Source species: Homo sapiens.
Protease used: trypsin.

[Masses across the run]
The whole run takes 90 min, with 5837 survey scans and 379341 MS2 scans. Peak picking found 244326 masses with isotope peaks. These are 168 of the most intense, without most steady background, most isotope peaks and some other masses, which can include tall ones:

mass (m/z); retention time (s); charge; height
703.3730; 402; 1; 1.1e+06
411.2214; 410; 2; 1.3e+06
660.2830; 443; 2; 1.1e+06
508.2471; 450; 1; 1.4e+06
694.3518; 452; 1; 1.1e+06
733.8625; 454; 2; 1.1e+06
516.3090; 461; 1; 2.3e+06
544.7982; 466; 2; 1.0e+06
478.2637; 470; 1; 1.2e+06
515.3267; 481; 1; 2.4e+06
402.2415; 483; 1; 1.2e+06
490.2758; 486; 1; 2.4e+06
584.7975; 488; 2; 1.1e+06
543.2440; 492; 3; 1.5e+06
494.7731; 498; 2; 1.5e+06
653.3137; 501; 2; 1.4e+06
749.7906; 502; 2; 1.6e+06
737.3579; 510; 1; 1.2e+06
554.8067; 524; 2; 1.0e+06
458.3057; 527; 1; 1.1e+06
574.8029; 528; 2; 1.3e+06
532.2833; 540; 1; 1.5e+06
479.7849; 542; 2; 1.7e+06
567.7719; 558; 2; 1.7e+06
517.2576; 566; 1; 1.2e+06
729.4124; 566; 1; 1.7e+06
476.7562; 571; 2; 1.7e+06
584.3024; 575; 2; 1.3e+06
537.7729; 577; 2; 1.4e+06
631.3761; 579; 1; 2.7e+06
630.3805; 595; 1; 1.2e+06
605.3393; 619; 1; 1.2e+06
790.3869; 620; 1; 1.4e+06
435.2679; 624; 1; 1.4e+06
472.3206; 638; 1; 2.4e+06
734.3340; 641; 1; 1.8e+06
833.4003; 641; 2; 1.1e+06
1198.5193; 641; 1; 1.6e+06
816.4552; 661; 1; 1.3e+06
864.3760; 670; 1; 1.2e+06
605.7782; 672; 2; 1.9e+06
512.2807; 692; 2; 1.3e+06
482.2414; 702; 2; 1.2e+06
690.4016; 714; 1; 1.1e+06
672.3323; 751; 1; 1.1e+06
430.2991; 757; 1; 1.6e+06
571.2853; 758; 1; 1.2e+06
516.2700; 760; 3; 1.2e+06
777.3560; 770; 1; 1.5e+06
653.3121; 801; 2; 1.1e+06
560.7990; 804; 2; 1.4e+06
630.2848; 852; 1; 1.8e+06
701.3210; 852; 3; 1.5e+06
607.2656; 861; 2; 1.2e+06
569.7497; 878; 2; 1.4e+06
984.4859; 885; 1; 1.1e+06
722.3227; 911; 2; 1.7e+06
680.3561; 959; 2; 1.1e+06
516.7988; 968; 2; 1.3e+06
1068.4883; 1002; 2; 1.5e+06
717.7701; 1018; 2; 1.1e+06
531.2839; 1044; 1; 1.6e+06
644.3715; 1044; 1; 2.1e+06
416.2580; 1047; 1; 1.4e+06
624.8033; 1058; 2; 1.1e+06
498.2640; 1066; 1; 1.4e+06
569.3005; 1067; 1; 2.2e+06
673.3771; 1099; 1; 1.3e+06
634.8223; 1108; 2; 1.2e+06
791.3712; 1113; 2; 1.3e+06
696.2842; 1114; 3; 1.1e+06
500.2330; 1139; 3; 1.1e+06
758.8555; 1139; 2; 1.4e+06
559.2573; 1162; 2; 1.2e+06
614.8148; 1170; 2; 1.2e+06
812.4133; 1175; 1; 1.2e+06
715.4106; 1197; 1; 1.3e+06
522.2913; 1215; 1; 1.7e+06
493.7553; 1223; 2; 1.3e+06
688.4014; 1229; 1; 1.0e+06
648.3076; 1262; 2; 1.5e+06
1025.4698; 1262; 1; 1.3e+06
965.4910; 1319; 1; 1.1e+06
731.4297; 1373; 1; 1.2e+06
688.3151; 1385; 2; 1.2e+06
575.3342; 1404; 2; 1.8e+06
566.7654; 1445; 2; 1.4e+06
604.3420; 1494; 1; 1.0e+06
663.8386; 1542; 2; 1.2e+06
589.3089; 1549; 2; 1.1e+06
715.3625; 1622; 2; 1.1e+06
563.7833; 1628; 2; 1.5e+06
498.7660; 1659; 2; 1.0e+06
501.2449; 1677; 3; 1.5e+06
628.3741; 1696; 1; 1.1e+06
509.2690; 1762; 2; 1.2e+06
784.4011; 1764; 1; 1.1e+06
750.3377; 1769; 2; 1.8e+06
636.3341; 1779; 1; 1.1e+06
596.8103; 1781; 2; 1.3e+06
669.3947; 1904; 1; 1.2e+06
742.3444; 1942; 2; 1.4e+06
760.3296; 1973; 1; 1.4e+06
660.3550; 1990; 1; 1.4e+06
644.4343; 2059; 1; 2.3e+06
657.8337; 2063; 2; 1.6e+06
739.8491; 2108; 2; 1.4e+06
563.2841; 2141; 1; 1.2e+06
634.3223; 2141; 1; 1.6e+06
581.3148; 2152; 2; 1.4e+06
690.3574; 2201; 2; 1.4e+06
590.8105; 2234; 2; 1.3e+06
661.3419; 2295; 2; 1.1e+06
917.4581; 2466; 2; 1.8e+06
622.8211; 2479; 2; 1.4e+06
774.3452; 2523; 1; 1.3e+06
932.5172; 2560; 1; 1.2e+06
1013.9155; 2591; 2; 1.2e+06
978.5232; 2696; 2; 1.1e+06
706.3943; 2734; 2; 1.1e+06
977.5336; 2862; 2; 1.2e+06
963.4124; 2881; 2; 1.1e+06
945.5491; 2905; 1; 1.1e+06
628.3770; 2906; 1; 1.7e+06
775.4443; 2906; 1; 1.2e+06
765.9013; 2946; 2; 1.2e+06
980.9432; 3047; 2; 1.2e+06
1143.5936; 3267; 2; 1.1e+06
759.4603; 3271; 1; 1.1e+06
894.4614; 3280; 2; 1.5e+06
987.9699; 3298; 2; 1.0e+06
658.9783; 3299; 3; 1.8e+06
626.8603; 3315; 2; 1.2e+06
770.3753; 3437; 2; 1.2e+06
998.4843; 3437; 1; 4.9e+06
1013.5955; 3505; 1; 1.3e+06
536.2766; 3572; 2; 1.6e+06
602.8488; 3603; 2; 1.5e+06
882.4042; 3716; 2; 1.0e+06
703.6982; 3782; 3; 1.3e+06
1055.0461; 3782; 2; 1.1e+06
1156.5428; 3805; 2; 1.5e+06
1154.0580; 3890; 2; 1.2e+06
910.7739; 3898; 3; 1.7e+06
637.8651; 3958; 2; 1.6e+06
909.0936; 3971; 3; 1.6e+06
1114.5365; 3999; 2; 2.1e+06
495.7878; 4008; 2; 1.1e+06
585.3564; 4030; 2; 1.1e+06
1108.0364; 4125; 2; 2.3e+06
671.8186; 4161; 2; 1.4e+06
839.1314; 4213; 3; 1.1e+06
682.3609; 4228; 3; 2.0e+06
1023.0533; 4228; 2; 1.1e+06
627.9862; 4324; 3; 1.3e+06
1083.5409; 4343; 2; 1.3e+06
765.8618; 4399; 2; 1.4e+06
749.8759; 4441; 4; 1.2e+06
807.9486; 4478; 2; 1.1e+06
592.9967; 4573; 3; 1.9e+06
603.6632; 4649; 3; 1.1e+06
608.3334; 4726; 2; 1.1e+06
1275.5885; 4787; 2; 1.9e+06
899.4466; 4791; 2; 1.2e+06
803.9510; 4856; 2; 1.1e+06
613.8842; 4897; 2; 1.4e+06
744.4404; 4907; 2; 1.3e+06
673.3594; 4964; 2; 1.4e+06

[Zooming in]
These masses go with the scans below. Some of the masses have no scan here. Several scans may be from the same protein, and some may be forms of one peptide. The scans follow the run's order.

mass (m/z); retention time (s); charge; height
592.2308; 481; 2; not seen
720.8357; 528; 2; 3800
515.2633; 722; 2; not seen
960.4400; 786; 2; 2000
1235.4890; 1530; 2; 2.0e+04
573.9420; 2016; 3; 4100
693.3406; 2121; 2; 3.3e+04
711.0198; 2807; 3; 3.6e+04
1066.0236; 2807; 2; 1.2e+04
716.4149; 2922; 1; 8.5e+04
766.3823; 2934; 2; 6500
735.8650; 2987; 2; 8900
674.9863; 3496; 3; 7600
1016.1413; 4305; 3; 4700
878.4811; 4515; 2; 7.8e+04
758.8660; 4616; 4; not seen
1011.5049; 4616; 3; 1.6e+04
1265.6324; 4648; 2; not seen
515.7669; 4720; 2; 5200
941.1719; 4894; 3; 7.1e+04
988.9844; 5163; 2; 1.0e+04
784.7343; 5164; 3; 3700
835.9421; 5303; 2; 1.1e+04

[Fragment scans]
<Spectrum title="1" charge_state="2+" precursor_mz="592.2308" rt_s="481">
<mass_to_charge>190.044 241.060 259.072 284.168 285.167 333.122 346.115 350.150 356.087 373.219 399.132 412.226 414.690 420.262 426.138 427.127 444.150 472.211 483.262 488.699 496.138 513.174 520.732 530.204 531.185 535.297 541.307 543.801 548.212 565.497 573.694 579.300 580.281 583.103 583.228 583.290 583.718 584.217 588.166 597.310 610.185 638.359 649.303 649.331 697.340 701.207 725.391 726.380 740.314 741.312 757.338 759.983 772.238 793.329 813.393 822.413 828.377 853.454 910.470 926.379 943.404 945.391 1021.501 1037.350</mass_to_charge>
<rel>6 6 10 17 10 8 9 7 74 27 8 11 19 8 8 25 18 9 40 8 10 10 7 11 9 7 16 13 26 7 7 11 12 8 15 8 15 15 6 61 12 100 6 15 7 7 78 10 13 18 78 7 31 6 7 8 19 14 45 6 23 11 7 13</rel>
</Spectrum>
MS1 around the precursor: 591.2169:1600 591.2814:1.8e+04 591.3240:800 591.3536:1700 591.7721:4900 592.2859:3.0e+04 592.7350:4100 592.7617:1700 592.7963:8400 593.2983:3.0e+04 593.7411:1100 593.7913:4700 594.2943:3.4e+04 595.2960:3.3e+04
Matched peaks:
284.168	y2+ +HK
412.226	y3+ +Q
483.262	y4+ +A
597.310	y5+ +N
757.338	y6+ +C[+57.0215]
828.377	y7+ +A
414.690	y7++
943.404	y8+ +D
472.211	y8++
520.732	y9++ +P
241.060	b2+ +C[+39.9949]P
356.087	b3+ +D
427.127	b4+ +A
701.207	b6+ +C[+57.0215]N
772.238	b7+ +A
1037.350	b9+ +QH
580.281	y5-NH3+
740.314	y6-NH3+
926.379	y8-NH3+
399.132	a4+
583.228	parent-H2O++
583.718	parent-NH3++
346.115	int. AC[+57.0215]N
444.150	int. PDAC[+57.0215]
584.217	parent-NH3++ 13C
Peptide call: C[+39.9949]PDAC[+57.0215]NAQHK
Est. probability: 90%
Protein: Mucin-13 (MUC13, Q9H3R2)

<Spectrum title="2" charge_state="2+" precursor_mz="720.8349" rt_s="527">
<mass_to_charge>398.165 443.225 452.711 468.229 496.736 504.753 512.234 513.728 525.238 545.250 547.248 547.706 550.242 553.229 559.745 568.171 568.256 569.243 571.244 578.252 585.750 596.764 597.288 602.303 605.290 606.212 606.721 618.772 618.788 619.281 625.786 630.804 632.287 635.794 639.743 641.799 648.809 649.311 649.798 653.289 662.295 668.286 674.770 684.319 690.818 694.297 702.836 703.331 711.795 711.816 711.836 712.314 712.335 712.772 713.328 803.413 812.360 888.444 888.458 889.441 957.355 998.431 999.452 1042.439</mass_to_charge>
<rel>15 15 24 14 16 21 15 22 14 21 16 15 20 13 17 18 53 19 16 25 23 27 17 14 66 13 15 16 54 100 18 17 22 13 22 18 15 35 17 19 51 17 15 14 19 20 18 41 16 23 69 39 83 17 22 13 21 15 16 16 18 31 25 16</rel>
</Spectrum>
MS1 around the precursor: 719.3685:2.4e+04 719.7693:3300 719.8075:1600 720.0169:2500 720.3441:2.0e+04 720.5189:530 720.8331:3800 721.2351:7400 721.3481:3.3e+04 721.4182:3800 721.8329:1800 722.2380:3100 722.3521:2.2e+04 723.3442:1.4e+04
Matched peaks:
443.225	y4+
888.444	y9+
605.290	y12++ +PSH
648.809	y13++ +S
553.229	b6+
812.360	b9+ +SAT
998.431	b11+ +SV
568.256	b12++ +H
618.788	b13++ +T
662.295	b14++ +S
398.165	b5-H2O+
653.289	b14-H2O++
525.238	a6+
711.836	parent-H2O++
712.335	parent-NH3++
889.441	y9+ 13C
Peptide call: GSSPSHSATSVHTSV
Est. probability: 99%
Protein: Phosphatidylinositol-3-phosphate phosphatase MTMR1 (MTMR1, Q13613)

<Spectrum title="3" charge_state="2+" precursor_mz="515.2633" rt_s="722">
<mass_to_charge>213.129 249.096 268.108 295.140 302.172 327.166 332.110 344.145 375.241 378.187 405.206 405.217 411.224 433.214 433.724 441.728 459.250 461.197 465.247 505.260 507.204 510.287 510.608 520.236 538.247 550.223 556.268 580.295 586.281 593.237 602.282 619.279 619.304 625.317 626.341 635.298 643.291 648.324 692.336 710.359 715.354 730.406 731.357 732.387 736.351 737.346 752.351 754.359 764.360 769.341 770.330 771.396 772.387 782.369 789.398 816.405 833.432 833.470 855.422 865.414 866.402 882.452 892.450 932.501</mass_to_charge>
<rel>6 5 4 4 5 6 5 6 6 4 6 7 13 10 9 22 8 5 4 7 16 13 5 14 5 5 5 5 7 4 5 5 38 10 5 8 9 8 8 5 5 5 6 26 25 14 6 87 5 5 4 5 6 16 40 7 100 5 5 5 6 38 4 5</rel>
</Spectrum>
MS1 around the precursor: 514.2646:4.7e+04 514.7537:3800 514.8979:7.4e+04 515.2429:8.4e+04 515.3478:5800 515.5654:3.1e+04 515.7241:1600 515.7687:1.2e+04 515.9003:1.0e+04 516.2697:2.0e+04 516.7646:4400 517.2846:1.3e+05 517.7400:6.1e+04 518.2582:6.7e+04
Matched peaks:
411.224	y3+ +YTK
510.287	y4+ +V
625.317	y5+ +D
754.359	y6+ +E
882.452	y7+ +K
441.728	y7++
405.217	b3+ +FKE
520.236	b4+ +D
619.304	b5+ +V
782.369	b6+ +Y
736.351	y6-H2O+
737.346	y6-NH3+
602.282	b5-NH3+
764.360	b6-H2O+
865.414	b7-H2O+
866.402	b7-NH3+
433.214	b7-H2O++
344.145	int. EDV
507.204	int. EDVY
Peptide call: FKEDVYTK
Est. probability: 99%
Protein: Phosphatidylinositol-3-phosphate phosphatase MTMR1 (MTMR1, Q13613)

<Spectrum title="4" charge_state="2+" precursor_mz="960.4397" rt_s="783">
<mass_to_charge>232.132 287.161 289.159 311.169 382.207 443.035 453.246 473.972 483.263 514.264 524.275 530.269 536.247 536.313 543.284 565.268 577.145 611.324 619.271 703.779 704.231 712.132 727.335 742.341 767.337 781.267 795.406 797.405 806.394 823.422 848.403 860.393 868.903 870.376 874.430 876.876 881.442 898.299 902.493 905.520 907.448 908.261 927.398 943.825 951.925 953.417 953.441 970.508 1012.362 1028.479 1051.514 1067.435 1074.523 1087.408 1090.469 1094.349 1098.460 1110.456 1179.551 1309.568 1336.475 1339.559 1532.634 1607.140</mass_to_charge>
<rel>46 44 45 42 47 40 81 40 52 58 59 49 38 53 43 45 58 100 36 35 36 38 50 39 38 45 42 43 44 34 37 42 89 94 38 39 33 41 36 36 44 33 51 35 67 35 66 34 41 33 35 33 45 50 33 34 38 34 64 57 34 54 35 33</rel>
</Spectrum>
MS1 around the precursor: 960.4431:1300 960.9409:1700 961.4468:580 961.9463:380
Matched peaks:
289.159	y3+ +GGR
514.264	y6+ +GPA
611.324	y7+ +P
1179.551	y14+
1339.559	y15+ +C[+57.0215]
311.169	b4+
382.207	b5+ +A
453.246	b6+ +A
524.275	b7+ +A
870.376	b10+ +GC[+57.0215]E
927.398	b11+ +G
1098.460	b14+ +GGG
1309.568	b16+ +PN
951.925	parent-NH3++
Peptide call: PAAAAAAGC[+57.0215]EGGGGPNPGPAGGR
Est. probability: 99%
Protein: Phosphatidylinositol-3-phosphate phosphatase MTMR1 (MTMR1, Q13613)

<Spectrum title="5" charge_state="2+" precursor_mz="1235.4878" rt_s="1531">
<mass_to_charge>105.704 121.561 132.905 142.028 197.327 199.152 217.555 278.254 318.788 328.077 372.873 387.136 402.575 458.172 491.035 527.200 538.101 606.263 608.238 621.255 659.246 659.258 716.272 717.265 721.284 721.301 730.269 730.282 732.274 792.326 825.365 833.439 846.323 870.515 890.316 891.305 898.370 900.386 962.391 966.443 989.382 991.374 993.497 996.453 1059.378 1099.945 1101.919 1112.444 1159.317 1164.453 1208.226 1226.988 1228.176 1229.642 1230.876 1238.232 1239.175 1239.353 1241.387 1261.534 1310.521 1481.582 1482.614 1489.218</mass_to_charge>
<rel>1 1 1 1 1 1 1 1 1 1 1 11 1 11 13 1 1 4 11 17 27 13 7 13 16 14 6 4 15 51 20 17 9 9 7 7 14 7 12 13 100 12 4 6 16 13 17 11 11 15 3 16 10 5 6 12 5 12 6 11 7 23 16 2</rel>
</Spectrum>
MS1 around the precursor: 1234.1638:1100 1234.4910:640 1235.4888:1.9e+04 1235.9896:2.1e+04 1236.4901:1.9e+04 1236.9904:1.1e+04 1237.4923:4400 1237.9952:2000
Matched peaks:
606.263	y5+
721.301	y6+ +N[+0.9840]
792.326	y7+ +A
1164.453	y10+ +QED
1481.582	y13+ +PGY
659.246	b7+
730.282	b8+ +A
890.316	b9+ +C[+57.0215]
989.382	b10+ +V
1310.521	y11-NH3+
1226.988	parent-NH3++
387.136	int. PEC[+57.0215]
458.172	int. APEC[+57.0215]
717.265	int. PEC[+57.0215]AC[+57.0215]V
Peptide call: SGGAPEC[+57.0215]AC[+57.0215]VPGYQEDAN[+0.9840]GNC[+57.0215]QK
Est. probability: 60%
Next best: anything else, 40%
Protein: Mucin-13 (MUC13, Q9H3R2), if the peptide is right

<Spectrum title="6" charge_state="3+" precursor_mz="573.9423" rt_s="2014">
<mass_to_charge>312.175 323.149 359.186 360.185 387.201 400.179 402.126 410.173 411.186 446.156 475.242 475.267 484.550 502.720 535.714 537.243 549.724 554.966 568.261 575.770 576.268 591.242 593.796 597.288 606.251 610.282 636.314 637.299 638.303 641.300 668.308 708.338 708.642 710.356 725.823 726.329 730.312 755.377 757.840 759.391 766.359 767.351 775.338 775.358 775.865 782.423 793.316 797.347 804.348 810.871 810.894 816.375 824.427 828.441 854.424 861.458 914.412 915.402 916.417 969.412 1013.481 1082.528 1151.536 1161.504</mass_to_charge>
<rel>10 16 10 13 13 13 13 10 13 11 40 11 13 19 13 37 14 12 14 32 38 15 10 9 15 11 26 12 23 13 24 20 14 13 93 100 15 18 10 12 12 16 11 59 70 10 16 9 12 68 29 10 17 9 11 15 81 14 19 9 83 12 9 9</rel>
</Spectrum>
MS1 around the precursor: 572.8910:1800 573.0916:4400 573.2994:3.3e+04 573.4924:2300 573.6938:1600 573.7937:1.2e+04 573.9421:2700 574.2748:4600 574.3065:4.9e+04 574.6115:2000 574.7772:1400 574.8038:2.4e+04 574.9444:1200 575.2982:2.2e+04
Matched peaks:
312.175	y2+ +HR
475.242	y3+ +Y
638.303	y4+ +Y
767.351	y5+ +E
914.412	y6+ +F
1013.481	y7+ +V
575.770	y8++ +H
668.308	y10++ +GQ
725.823	y11++ +D
775.358	y12++ +V
810.871	y13++ +A
1082.528	b10+
766.359	y12-H2O++
568.261	parent-NH3+++
400.179	int. VDGQ
576.268	y8++ 13C
726.329	y11++ 13C
775.865	y12++ 13C
Peptide call: VAVDGQHVFEYYHR
Est. probability: 99%
Protein: Galectin-9B (LGALS9B, Q3B8N2) (or a close relative)

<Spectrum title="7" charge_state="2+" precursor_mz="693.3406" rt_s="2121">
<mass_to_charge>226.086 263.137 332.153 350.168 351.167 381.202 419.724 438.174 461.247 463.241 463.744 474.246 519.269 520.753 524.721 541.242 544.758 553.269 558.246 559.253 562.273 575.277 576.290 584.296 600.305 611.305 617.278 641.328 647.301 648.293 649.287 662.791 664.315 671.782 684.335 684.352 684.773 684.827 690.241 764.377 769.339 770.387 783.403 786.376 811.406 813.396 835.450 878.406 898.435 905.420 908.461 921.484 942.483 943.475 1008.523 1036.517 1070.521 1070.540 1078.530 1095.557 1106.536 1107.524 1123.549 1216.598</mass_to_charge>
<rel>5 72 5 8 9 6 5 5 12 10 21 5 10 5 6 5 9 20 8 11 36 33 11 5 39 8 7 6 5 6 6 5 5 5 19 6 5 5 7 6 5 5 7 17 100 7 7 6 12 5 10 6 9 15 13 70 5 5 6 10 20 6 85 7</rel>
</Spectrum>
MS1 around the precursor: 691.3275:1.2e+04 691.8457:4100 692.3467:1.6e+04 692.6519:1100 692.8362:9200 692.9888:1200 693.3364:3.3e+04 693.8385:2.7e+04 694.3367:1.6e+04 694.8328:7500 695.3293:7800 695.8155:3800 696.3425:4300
Matched peaks:
263.137	y2+ +PF
350.168	y3+ +S
575.277	y5+ +PQ
786.376	y7+ +PN
942.483	y8+ +R
1070.540	y9+ +Q
600.305	b5+
811.406	b7+ +PN
908.461	b8+ +P
1036.517	b9+ +Q
1123.549	b10+ +S
562.273	b10++
558.246	y5-NH3+
769.339	y7-NH3+
1106.536	b10-NH3+
553.269	b10-H2O++
1008.523	a9+
1095.557	a10+
684.335	parent-H2O++
684.827	parent-NH3++
Peptide call: SDLQRPNPQSPF
Est. probability: 99%
Protein: Mucin-13 (MUC13, Q9H3R2)

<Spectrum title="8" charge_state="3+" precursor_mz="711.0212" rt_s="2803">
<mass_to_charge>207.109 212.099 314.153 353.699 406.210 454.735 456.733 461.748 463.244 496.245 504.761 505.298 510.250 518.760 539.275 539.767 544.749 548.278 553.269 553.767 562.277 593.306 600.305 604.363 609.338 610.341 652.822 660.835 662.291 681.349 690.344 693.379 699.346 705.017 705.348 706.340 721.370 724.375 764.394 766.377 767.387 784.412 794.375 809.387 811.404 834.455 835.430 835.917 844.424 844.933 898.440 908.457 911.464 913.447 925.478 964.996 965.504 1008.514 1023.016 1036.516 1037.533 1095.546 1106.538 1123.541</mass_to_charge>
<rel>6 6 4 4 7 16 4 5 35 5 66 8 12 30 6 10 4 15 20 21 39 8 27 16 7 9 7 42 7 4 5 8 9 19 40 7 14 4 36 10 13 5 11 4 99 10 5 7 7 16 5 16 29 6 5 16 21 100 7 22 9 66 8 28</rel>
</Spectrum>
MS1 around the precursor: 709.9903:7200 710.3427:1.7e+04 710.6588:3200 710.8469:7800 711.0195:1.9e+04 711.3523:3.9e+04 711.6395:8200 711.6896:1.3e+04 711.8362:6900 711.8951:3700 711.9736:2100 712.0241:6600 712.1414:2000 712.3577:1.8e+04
Compared with scan 7, this peptide measures about 745.38 Da heavier. The peaks in common include scan 7's b5+, b7+, b8+, b9+, b10+ and b10++. Shifted by that mass: that scan's y2+ to 1008.514 (y9+ here), y3+ to 1095.546 (y10+ here).
Matched peaks:
505.298	y5+
604.363	y6+ +V
764.394	y7+ +C[+57.0215]
911.464	y8+ +F
1008.514	y9+ +P
504.761	y9++
1095.546	y10+ +S
548.278	y10++
660.835	y12++ +PQ
766.377	y14++ +PN
844.424	y15++ +R
964.996	y17++ +LQ
600.305	b5+
811.404	b7+ +PN
406.210	b7++
908.457	b8+ +P
454.735	b8++
1036.516	b9+ +Q
518.760	b9++
1123.541	b10+ +S
562.277	b10++
496.245	y9-NH3++
539.275	y10-H2O++
539.767	y10-NH3++
835.430	y15-H2O++
835.917	y15-NH3++
794.375	b7-NH3+
510.250	b9-NH3++
553.269	b10-H2O++
553.767	b10-NH3++
705.017	parent-H2O+++
705.348	parent-NH3+++
662.291	int. PFC[+57.0215]VAS
965.504	y17++ 13C
Peptide call: SDLQRPNPQSPFC[+57.0215]VASSLK
Est. probability: 99%
Protein: Mucin-13 (MUC13, Q9H3R2)

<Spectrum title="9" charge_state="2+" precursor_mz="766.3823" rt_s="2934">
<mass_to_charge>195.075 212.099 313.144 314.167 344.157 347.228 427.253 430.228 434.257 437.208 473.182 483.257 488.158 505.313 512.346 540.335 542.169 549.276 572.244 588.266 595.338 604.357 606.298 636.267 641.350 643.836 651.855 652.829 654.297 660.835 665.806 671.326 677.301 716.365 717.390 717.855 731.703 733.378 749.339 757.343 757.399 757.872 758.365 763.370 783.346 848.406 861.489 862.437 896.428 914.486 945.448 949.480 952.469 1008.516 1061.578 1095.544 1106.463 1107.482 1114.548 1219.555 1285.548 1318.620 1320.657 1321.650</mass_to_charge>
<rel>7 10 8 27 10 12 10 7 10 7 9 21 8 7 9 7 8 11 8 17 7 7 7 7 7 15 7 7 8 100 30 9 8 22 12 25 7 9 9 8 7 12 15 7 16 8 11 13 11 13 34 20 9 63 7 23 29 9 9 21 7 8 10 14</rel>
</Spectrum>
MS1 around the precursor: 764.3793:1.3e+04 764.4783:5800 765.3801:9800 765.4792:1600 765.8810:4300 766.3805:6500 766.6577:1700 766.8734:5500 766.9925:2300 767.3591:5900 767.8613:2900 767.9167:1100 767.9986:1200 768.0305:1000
Against scan 8, this peptide measures about 599.29 Da lighter. The peaks in common include that scan's y6+, y9+, y10+ and y12++.
Matched peaks:
347.228	y3+ +SLK
434.257	y4+ +S
604.357	y6+ +VA
1008.516	y9+ +PFC[+57.0215]
1095.544	y10+ +S
1320.657	y12+ +PQ
660.835	y12++
717.855	y13++ +N
212.099	b2+ +PN
437.208	b4+ +PQ
195.075	b2-NH3+
757.872	parent-NH3++
1321.650	y12+ 13C
Peptide call: PNPQSPFC[+57.0215]VASSLK
Est. probability: 99%
Protein: Mucin-13 (MUC13, Q9H3R2)

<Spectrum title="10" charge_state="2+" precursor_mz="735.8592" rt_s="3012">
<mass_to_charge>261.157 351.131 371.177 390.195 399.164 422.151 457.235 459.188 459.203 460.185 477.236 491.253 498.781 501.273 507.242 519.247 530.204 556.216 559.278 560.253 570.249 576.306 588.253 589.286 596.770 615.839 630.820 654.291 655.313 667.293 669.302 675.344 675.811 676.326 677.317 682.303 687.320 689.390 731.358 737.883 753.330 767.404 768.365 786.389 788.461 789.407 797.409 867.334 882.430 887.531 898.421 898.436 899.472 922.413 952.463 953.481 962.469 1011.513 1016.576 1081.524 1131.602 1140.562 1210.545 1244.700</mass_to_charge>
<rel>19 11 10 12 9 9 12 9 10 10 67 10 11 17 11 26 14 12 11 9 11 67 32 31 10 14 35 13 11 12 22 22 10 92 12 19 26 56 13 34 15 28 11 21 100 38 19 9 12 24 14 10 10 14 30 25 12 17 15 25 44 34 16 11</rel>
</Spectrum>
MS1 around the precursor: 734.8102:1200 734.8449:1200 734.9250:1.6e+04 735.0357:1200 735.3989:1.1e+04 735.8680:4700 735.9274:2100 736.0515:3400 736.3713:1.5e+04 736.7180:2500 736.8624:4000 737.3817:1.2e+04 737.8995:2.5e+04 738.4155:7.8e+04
Matched peaks:
589.286	y5+
676.326	y6+ +S
789.407	y7+ +L
952.463	y8+ +Y
1081.524	y9+ +E
1210.545	y10+ +E
261.157	b2+ +FL
390.195	b3+ +E
519.247	b4+ +E
682.303	b5+ +Y
882.430	b7+ +LS
596.770	y10-H2O++
422.151	int. EEY
Peptide call: FLEEYLSSTPQ[+0.9840]R
Est. probability: 75%
Next best: anything else, 25%
Protein: Dolichyl-diphosphooligosaccharide--protein glycosyltransferase subunit DAD1 (DAD1, P61803), if the peptide is right

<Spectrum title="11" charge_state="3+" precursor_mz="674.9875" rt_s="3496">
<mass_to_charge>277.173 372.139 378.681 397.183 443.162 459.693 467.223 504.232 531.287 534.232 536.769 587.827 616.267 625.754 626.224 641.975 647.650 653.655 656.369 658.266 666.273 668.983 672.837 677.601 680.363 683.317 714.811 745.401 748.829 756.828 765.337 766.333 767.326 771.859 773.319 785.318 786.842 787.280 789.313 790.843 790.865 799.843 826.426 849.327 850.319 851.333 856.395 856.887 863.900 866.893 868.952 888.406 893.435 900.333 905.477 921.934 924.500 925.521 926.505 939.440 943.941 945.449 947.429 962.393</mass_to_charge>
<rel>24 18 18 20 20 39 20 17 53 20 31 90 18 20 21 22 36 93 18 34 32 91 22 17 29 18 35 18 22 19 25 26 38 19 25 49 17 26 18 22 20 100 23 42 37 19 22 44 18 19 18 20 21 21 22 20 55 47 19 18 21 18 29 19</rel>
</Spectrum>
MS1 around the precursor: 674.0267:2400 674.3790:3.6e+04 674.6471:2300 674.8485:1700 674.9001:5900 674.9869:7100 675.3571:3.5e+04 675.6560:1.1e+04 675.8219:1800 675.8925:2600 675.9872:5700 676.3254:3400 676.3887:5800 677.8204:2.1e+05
Matched peaks:
924.500	y8+
531.287	y9++ +H
587.827	y10++ +L
826.426	y14++
372.139	b3+ +HSM[+15.9949]
849.327	b7+
962.393	b8+ +L
658.266	b11++ +HSE
714.811	b12++ +I
765.337	b13++ +T
785.318	b7-CH4SO+
756.828	b13-NH3++
799.843	b14-H2O++
856.395	b15-H2O++
856.887	b15-NH3++
653.655	parent-CH4SO+++
668.983	parent-H2O+++
467.223	int. LHSE
Peptide call: HSM[+15.9949]AYQDLHSEITSLFK
Est. probability: 90%
Protein: Mucin-13 (MUC13, Q9H3R2)

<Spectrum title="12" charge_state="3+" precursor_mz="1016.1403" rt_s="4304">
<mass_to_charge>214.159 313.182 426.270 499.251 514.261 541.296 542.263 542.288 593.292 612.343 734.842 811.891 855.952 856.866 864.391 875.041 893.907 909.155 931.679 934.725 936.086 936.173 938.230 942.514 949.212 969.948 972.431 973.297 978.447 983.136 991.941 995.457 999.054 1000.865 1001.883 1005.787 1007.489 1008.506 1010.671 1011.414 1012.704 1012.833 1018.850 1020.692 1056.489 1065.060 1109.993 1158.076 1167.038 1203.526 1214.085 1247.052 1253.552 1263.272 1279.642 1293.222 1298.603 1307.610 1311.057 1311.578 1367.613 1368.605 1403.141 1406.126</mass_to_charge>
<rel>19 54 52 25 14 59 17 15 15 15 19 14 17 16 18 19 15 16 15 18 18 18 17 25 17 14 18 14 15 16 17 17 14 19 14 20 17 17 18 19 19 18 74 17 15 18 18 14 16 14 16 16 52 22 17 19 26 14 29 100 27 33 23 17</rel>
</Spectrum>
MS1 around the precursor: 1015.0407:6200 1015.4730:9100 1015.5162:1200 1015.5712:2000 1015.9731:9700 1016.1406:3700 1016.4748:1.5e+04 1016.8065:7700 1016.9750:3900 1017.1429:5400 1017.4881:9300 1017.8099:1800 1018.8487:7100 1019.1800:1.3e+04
Matched peaks:
864.391	y15++
1109.993	y19++
1253.552	y22++ +ATD
1311.057	y23++ +D
1367.613	y24++ +I
1403.141	y25++ +A
313.182	b3+ +IQA
426.270	b4+ +I
541.296	b5+ +D
612.343	b6+ +A
1203.526	b22++
811.891	y14-H2O++
214.159	a2+
Peptide call: IQAIDATDSC[+57.0215]IMSIGFDHMEGLEHVEK
Est. probability: 90%
Protein: ATP synthase subunit s, mitochondrial (DMAC2L, Q99766)

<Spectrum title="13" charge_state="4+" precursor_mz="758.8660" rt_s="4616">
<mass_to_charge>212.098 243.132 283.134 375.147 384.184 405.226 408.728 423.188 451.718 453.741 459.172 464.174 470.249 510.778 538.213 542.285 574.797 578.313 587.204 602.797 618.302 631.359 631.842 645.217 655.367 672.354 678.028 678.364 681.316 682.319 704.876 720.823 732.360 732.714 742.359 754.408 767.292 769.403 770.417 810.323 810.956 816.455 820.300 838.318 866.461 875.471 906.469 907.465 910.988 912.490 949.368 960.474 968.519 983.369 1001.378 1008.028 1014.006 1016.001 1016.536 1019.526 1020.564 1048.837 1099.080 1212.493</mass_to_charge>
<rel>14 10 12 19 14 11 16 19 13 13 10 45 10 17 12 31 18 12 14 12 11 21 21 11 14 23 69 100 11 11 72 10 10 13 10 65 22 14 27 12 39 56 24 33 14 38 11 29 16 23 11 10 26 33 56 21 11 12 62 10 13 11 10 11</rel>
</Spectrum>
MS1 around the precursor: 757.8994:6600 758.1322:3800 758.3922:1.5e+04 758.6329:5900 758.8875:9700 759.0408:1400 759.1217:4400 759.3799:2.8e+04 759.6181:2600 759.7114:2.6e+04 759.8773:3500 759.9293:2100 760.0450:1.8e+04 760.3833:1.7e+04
Matched peaks:
405.226	y3+ +VMR
542.285	y4+ +H
655.367	y5+ +I
769.403	y6+ +N
906.469	y7+ +H
453.741	y7++
574.797	y9++ +EI
704.876	y11++ +FL
470.249	y11+++
754.408	y12++ +V
810.956	y13++ +L
875.471	y14++ +E
910.988	y15++ +A
1016.536	y17++ +PN
678.028	y17+++
464.174	b5+
767.292	b8+ +SES
838.318	b9+ +A
1001.378	b10+ +Y
1212.493	b12+ +PN
866.461	y14-H2O++
1008.028	y17-NH3++
820.300	b9-H2O+
983.369	b10-H2O+
810.323	a9+
243.132	int. EL
375.147	int. SESA
678.364	y17+++ 13C
Peptide call: GGGYESESAYPNAELVFLEIHNIHVMR
Est. probability: 99%
Protein: Phosphatidylinositol-3-phosphate phosphatase MTMR1 (MTMR1, Q13613)

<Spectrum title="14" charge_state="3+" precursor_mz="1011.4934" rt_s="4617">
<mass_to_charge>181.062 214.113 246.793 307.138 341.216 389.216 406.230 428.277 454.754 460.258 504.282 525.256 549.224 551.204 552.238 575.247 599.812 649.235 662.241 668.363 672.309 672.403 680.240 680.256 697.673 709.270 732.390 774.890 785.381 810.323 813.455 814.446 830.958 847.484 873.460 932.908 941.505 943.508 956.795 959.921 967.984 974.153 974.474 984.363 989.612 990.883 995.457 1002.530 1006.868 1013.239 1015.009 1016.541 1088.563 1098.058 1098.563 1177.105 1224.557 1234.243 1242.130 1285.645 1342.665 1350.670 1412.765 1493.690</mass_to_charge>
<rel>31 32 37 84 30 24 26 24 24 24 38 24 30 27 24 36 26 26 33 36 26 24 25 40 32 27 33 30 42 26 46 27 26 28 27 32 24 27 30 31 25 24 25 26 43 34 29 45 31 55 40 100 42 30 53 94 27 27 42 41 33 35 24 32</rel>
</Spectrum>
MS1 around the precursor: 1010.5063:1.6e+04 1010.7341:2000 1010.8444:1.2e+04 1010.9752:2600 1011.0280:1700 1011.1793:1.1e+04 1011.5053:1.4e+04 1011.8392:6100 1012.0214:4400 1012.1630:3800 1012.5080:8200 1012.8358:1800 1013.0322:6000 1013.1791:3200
Matched peaks:
1016.541	y17++
1098.058	y18++ +Y
1177.105	y20++ +SA
551.204	b6+
680.256	b7+ +E
525.256	y4-NH3+
1002.530	y8-NH3+
662.241	b7-H2O+
1098.563	y18++ 13C
Peptide call: GGGYESESAYPNAELVFLEIHNIHVMR
Est. probability: 60%
Next best: anything else, 40%
Protein: Phosphatidylinositol-3-phosphate phosphatase MTMR1 (MTMR1, Q13613), if the peptide is right

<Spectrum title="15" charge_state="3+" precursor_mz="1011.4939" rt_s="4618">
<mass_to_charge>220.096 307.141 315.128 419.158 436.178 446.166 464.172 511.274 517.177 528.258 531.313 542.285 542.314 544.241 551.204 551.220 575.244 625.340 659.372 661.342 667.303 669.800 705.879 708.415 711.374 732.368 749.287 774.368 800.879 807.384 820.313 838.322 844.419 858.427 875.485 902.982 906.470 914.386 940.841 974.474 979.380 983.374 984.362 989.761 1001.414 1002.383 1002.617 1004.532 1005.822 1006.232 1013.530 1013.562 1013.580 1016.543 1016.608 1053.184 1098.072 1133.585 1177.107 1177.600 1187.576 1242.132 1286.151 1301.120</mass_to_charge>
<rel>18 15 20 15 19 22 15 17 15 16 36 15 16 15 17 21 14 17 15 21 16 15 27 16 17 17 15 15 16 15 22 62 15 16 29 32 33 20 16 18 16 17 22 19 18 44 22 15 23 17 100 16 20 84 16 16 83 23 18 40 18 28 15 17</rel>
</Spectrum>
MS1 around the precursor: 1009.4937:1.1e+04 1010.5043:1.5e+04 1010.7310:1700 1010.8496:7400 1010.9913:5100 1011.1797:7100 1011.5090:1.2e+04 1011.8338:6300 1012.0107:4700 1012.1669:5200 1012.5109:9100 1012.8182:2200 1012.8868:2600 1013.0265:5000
Same neutral mass as scan 13, at another charge and at about the same time. The peaks in common include that scan's b5+, b9+, y4+, y7+, y14++ and y17++.
Matched peaks:
542.285	y4+
906.470	y7+ +HNI
875.485	y14++
1016.543	y17++ +PNA
1098.072	y18++ +Y
1133.585	y19++ +A
1177.107	y20++ +S
464.172	b5+
551.204	b6+ +S
838.322	b9+ +ESA
446.166	b5-H2O+
749.287	b8-H2O+
820.313	b9-H2O+
983.374	b10-H2O+
436.178	a5+
1005.822	parent-NH3+++
315.128	int. NAE
1177.600	y20++ 13C
Peptide call: GGGYESESAYPNAELVFLEIHNIHVMR
Est. probability: 90%
Protein: Phosphatidylinositol-3-phosphate phosphatase MTMR1 (MTMR1, Q13613)

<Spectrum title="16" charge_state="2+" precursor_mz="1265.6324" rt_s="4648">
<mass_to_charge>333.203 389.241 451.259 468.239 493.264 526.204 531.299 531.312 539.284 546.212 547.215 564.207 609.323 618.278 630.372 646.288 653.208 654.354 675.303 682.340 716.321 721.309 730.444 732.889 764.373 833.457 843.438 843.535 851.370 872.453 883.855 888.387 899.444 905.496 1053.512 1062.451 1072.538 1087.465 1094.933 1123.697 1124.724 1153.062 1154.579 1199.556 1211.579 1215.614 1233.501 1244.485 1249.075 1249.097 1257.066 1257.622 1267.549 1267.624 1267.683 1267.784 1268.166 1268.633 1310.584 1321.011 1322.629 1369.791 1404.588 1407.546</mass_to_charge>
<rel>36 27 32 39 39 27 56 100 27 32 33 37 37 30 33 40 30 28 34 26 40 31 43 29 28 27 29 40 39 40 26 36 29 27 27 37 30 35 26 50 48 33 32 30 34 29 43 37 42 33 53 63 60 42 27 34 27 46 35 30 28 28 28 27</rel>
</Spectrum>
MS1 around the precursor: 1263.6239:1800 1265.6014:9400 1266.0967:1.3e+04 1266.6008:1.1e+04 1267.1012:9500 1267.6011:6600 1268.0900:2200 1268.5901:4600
Matched peaks:
531.312	y5+
630.372	y6+ +V
1123.697	y11+
721.309	b6+
1244.485	b10+
1407.546	b11+ +Y
1369.791	y13-H2O+
Peptide call: INSNYEFC[+57.0215]DTYPAIIVVPTSVK
Est. probability: 60%
Next best: anything else, 40%
Protein: Phosphatidylinositol-3-phosphate phosphatase MTMR1 (MTMR1, Q13613), if the peptide is right

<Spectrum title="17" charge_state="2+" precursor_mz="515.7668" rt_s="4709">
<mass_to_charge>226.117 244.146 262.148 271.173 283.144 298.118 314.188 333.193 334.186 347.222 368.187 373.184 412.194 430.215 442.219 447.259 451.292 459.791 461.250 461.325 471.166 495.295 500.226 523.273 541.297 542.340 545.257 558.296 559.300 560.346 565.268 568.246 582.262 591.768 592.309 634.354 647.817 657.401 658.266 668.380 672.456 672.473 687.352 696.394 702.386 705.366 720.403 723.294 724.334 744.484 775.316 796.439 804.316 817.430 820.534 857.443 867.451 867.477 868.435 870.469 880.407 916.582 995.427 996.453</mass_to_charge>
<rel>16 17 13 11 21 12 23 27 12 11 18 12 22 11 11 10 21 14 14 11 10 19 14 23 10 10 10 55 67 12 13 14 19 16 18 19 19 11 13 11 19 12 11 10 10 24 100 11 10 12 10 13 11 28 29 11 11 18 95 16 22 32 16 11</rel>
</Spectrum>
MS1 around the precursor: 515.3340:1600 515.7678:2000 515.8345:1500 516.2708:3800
Matched peaks: no ion series assigned
Peptide call: not identified

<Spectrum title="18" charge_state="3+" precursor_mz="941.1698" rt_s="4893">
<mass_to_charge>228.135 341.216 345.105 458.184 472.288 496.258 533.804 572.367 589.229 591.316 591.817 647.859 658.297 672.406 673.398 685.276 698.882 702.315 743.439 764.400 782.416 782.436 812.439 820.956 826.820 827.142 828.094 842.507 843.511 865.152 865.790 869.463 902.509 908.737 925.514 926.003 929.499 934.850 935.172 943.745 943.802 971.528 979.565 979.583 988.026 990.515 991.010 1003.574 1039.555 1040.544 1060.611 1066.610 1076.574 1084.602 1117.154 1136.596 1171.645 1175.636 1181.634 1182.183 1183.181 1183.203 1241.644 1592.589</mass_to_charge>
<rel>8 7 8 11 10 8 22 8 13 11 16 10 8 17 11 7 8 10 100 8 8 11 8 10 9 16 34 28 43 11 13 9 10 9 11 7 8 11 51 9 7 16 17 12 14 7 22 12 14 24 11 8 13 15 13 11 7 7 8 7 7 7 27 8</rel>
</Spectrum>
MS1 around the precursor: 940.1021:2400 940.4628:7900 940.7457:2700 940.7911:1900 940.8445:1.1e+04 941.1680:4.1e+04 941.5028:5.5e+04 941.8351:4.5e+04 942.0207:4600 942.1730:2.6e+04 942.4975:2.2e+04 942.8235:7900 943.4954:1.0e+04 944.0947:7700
Matched peaks:
764.400	y16++
820.956	y17++ +L
812.439	y17-NH3++
869.463	y18-H2O++
228.135	a3+
934.850	parent-H2O+++
935.172	parent-NH3+++
Peptide call: APSPARPFLKDLHARPAAPGPAVPSSGR as its M+1 isotope
Est. probability: 60%
Next best: HILETSKVDYVLFQAATAIM[+15.9949]EAVVR as its M+1 isotope, 5%; anything else, 35%
Protein: Microtubule cross-linking factor 1 (MTCL1, Q9Y4B5), if the peptide is right

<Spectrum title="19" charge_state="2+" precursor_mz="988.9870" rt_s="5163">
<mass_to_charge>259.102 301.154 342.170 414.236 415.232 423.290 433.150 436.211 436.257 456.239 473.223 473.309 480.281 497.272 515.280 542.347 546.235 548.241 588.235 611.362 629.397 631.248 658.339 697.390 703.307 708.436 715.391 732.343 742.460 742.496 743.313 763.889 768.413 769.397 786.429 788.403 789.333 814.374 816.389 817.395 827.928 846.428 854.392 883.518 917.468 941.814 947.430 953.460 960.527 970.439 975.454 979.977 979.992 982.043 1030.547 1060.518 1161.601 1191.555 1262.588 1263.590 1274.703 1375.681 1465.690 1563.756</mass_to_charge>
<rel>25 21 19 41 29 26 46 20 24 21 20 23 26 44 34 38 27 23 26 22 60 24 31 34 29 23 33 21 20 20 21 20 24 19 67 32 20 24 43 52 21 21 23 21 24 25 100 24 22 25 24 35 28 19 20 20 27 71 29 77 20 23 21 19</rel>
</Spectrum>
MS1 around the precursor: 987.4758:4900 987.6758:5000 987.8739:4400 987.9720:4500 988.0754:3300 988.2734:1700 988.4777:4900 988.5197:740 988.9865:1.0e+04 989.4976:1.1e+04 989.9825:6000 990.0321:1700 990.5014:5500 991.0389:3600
Matched peaks:
703.307	y5+
816.389	y6+ +L
947.430	y7+ +M
1060.518	y8+ +L
1191.555	y9+ +M
1262.588	y10+ +A
1375.681	y11+ +L
1563.756	y13+ +TS
301.154	b3+ +TAQ
414.236	b4+ +L
515.280	b5+ +T
715.391	b7+ +SL
786.429	b8+ +A
917.468	b9+ +M
1030.547	b10+ +L
1161.601	b11+ +M
1274.703	b12+ +L
497.272	b5-H2O+
697.390	b7-H2O+
768.413	b8-H2O+
769.397	b8-NH3+
979.992	parent-H2O++
Peptide call: TAQLTSLAMLMLDSYYR
Est. probability: 99%
Protein: Phosphatidylinositol-3-phosphate phosphatase MTMR1 (MTMR1, Q13613)

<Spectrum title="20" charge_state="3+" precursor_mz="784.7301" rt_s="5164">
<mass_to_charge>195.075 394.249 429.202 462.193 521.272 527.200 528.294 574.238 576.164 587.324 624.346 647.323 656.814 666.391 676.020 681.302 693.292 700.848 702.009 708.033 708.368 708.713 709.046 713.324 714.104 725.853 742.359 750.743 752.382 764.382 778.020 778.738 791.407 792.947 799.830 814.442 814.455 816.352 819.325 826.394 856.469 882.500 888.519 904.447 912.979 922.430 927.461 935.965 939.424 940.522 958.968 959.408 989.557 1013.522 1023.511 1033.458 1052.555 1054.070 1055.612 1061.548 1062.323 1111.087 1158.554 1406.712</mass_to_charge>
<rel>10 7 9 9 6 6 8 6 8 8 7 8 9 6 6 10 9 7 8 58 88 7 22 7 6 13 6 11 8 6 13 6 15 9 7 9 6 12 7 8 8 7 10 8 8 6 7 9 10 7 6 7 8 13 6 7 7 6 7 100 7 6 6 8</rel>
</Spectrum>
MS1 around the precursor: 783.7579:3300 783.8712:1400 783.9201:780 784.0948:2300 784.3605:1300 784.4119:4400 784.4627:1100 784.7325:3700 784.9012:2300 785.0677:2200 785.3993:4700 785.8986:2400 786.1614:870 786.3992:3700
Matched peaks: no ion series assigned
Peptide call: unknown

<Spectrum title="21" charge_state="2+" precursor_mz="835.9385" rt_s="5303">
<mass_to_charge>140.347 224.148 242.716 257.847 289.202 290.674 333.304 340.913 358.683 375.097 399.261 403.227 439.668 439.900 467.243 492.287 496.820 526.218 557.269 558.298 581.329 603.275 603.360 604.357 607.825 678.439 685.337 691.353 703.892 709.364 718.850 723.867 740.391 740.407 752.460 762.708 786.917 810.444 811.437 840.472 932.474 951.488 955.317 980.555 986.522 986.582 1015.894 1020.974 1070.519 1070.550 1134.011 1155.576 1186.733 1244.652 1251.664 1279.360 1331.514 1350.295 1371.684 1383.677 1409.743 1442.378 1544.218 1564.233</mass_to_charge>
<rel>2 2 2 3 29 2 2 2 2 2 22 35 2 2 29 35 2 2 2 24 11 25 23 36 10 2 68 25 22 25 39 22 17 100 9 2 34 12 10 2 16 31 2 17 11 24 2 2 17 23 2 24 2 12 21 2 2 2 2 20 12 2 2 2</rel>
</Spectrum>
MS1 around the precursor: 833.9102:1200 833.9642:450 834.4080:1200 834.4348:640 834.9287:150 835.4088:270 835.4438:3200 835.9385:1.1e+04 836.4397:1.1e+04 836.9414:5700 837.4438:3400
Matched peaks:
403.227	y3+ +DLR
740.407	y6+ +HSL
986.522	y8+ +FV
558.298	y9++ +E
1244.652	y10+ +E
685.337	b6+
1155.576	b10+
1383.677	b12+ +LD
Peptide call: [+42.0106]-ALSLEEFVHSLDLR
Est. probability: 90%
Protein: Protein THEMIS (THEMIS, Q8N1K5)

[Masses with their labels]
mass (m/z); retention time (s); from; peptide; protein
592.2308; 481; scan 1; C[+39.9949]PDAC[+57.0215]NAQHK; MUC13
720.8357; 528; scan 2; GSSPSHSATSVHTSV; MTMR1
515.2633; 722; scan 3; FKEDVYTK; MTMR1
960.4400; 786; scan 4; PAAAAAAGC[+57.0215]EGGGGPNPGPAGGR; MTMR1
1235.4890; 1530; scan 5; SGGAPEC[+57.0215]AC[+57.0215]VPGYQEDAN[+0.9840]GNC[+57.0215]QK (uncertain); MUC13, if the peptide is right
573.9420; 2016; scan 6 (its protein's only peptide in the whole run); VAVDGQHVFEYYHR; LGALS9B (or a close relative) (rests on one peptide)
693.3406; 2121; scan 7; SDLQRPNPQSPF; MUC13
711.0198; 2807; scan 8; SDLQRPNPQSPFC[+57.0215]VASSLK; MUC13
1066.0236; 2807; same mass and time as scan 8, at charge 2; SDLQRPNPQSPFC[+57.0215]VASSLK; MUC13
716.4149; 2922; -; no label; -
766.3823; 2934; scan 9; PNPQSPFC[+57.0215]VASSLK; MUC13
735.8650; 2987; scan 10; FLEEYLSSTPQ[+0.9840]R (uncertain); DAD1, if the peptide is right
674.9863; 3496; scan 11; HSM[+15.9949]AYQDLHSEITSLFK; MUC13
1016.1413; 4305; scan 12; IQAIDATDSC[+57.0215]IMSIGFDHMEGLEHVEK; DMAC2L
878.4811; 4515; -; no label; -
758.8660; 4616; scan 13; GGGYESESAYPNAELVFLEIHNIHVMR; MTMR1
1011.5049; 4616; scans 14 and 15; GGGYESESAYPNAELVFLEIHNIHVMR; MTMR1
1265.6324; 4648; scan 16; INSNYEFC[+57.0215]DTYPAIIVVPTSVK (uncertain); MTMR1, if the peptide is right
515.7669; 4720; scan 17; no label; -
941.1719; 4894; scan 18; APSPARPFLKDLHARPAAPGPAVPSSGR as its M+1 isotope (uncertain); MTCL1, if the peptide is right
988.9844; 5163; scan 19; TAQLTSLAMLMLDSYYR; MTMR1
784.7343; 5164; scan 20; no label; -
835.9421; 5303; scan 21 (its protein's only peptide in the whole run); [+42.0106]-ALSLEEFVHSLDLR; THEMIS (rests on one peptide)

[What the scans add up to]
- Scans 1, 7, 8, 9 and 11: 5 peptides of Mucin-13 (MUC13, Q9H3R2). These scans cover residues 234-250 and 348-376 of its 512 residues. Scan 5 may belong here too.
- Scans 2, 3, 4, 13, 15 and 19: 5 peptides of Phosphatidylinositol-3-phosphate phosphatase MTMR1 (MTMR1, Q13613). These scans cover residues 4-26, 355-381, 445-461, 550-557 and 651-665 of its 665 residues. Scans 14 and 16 may belong here too.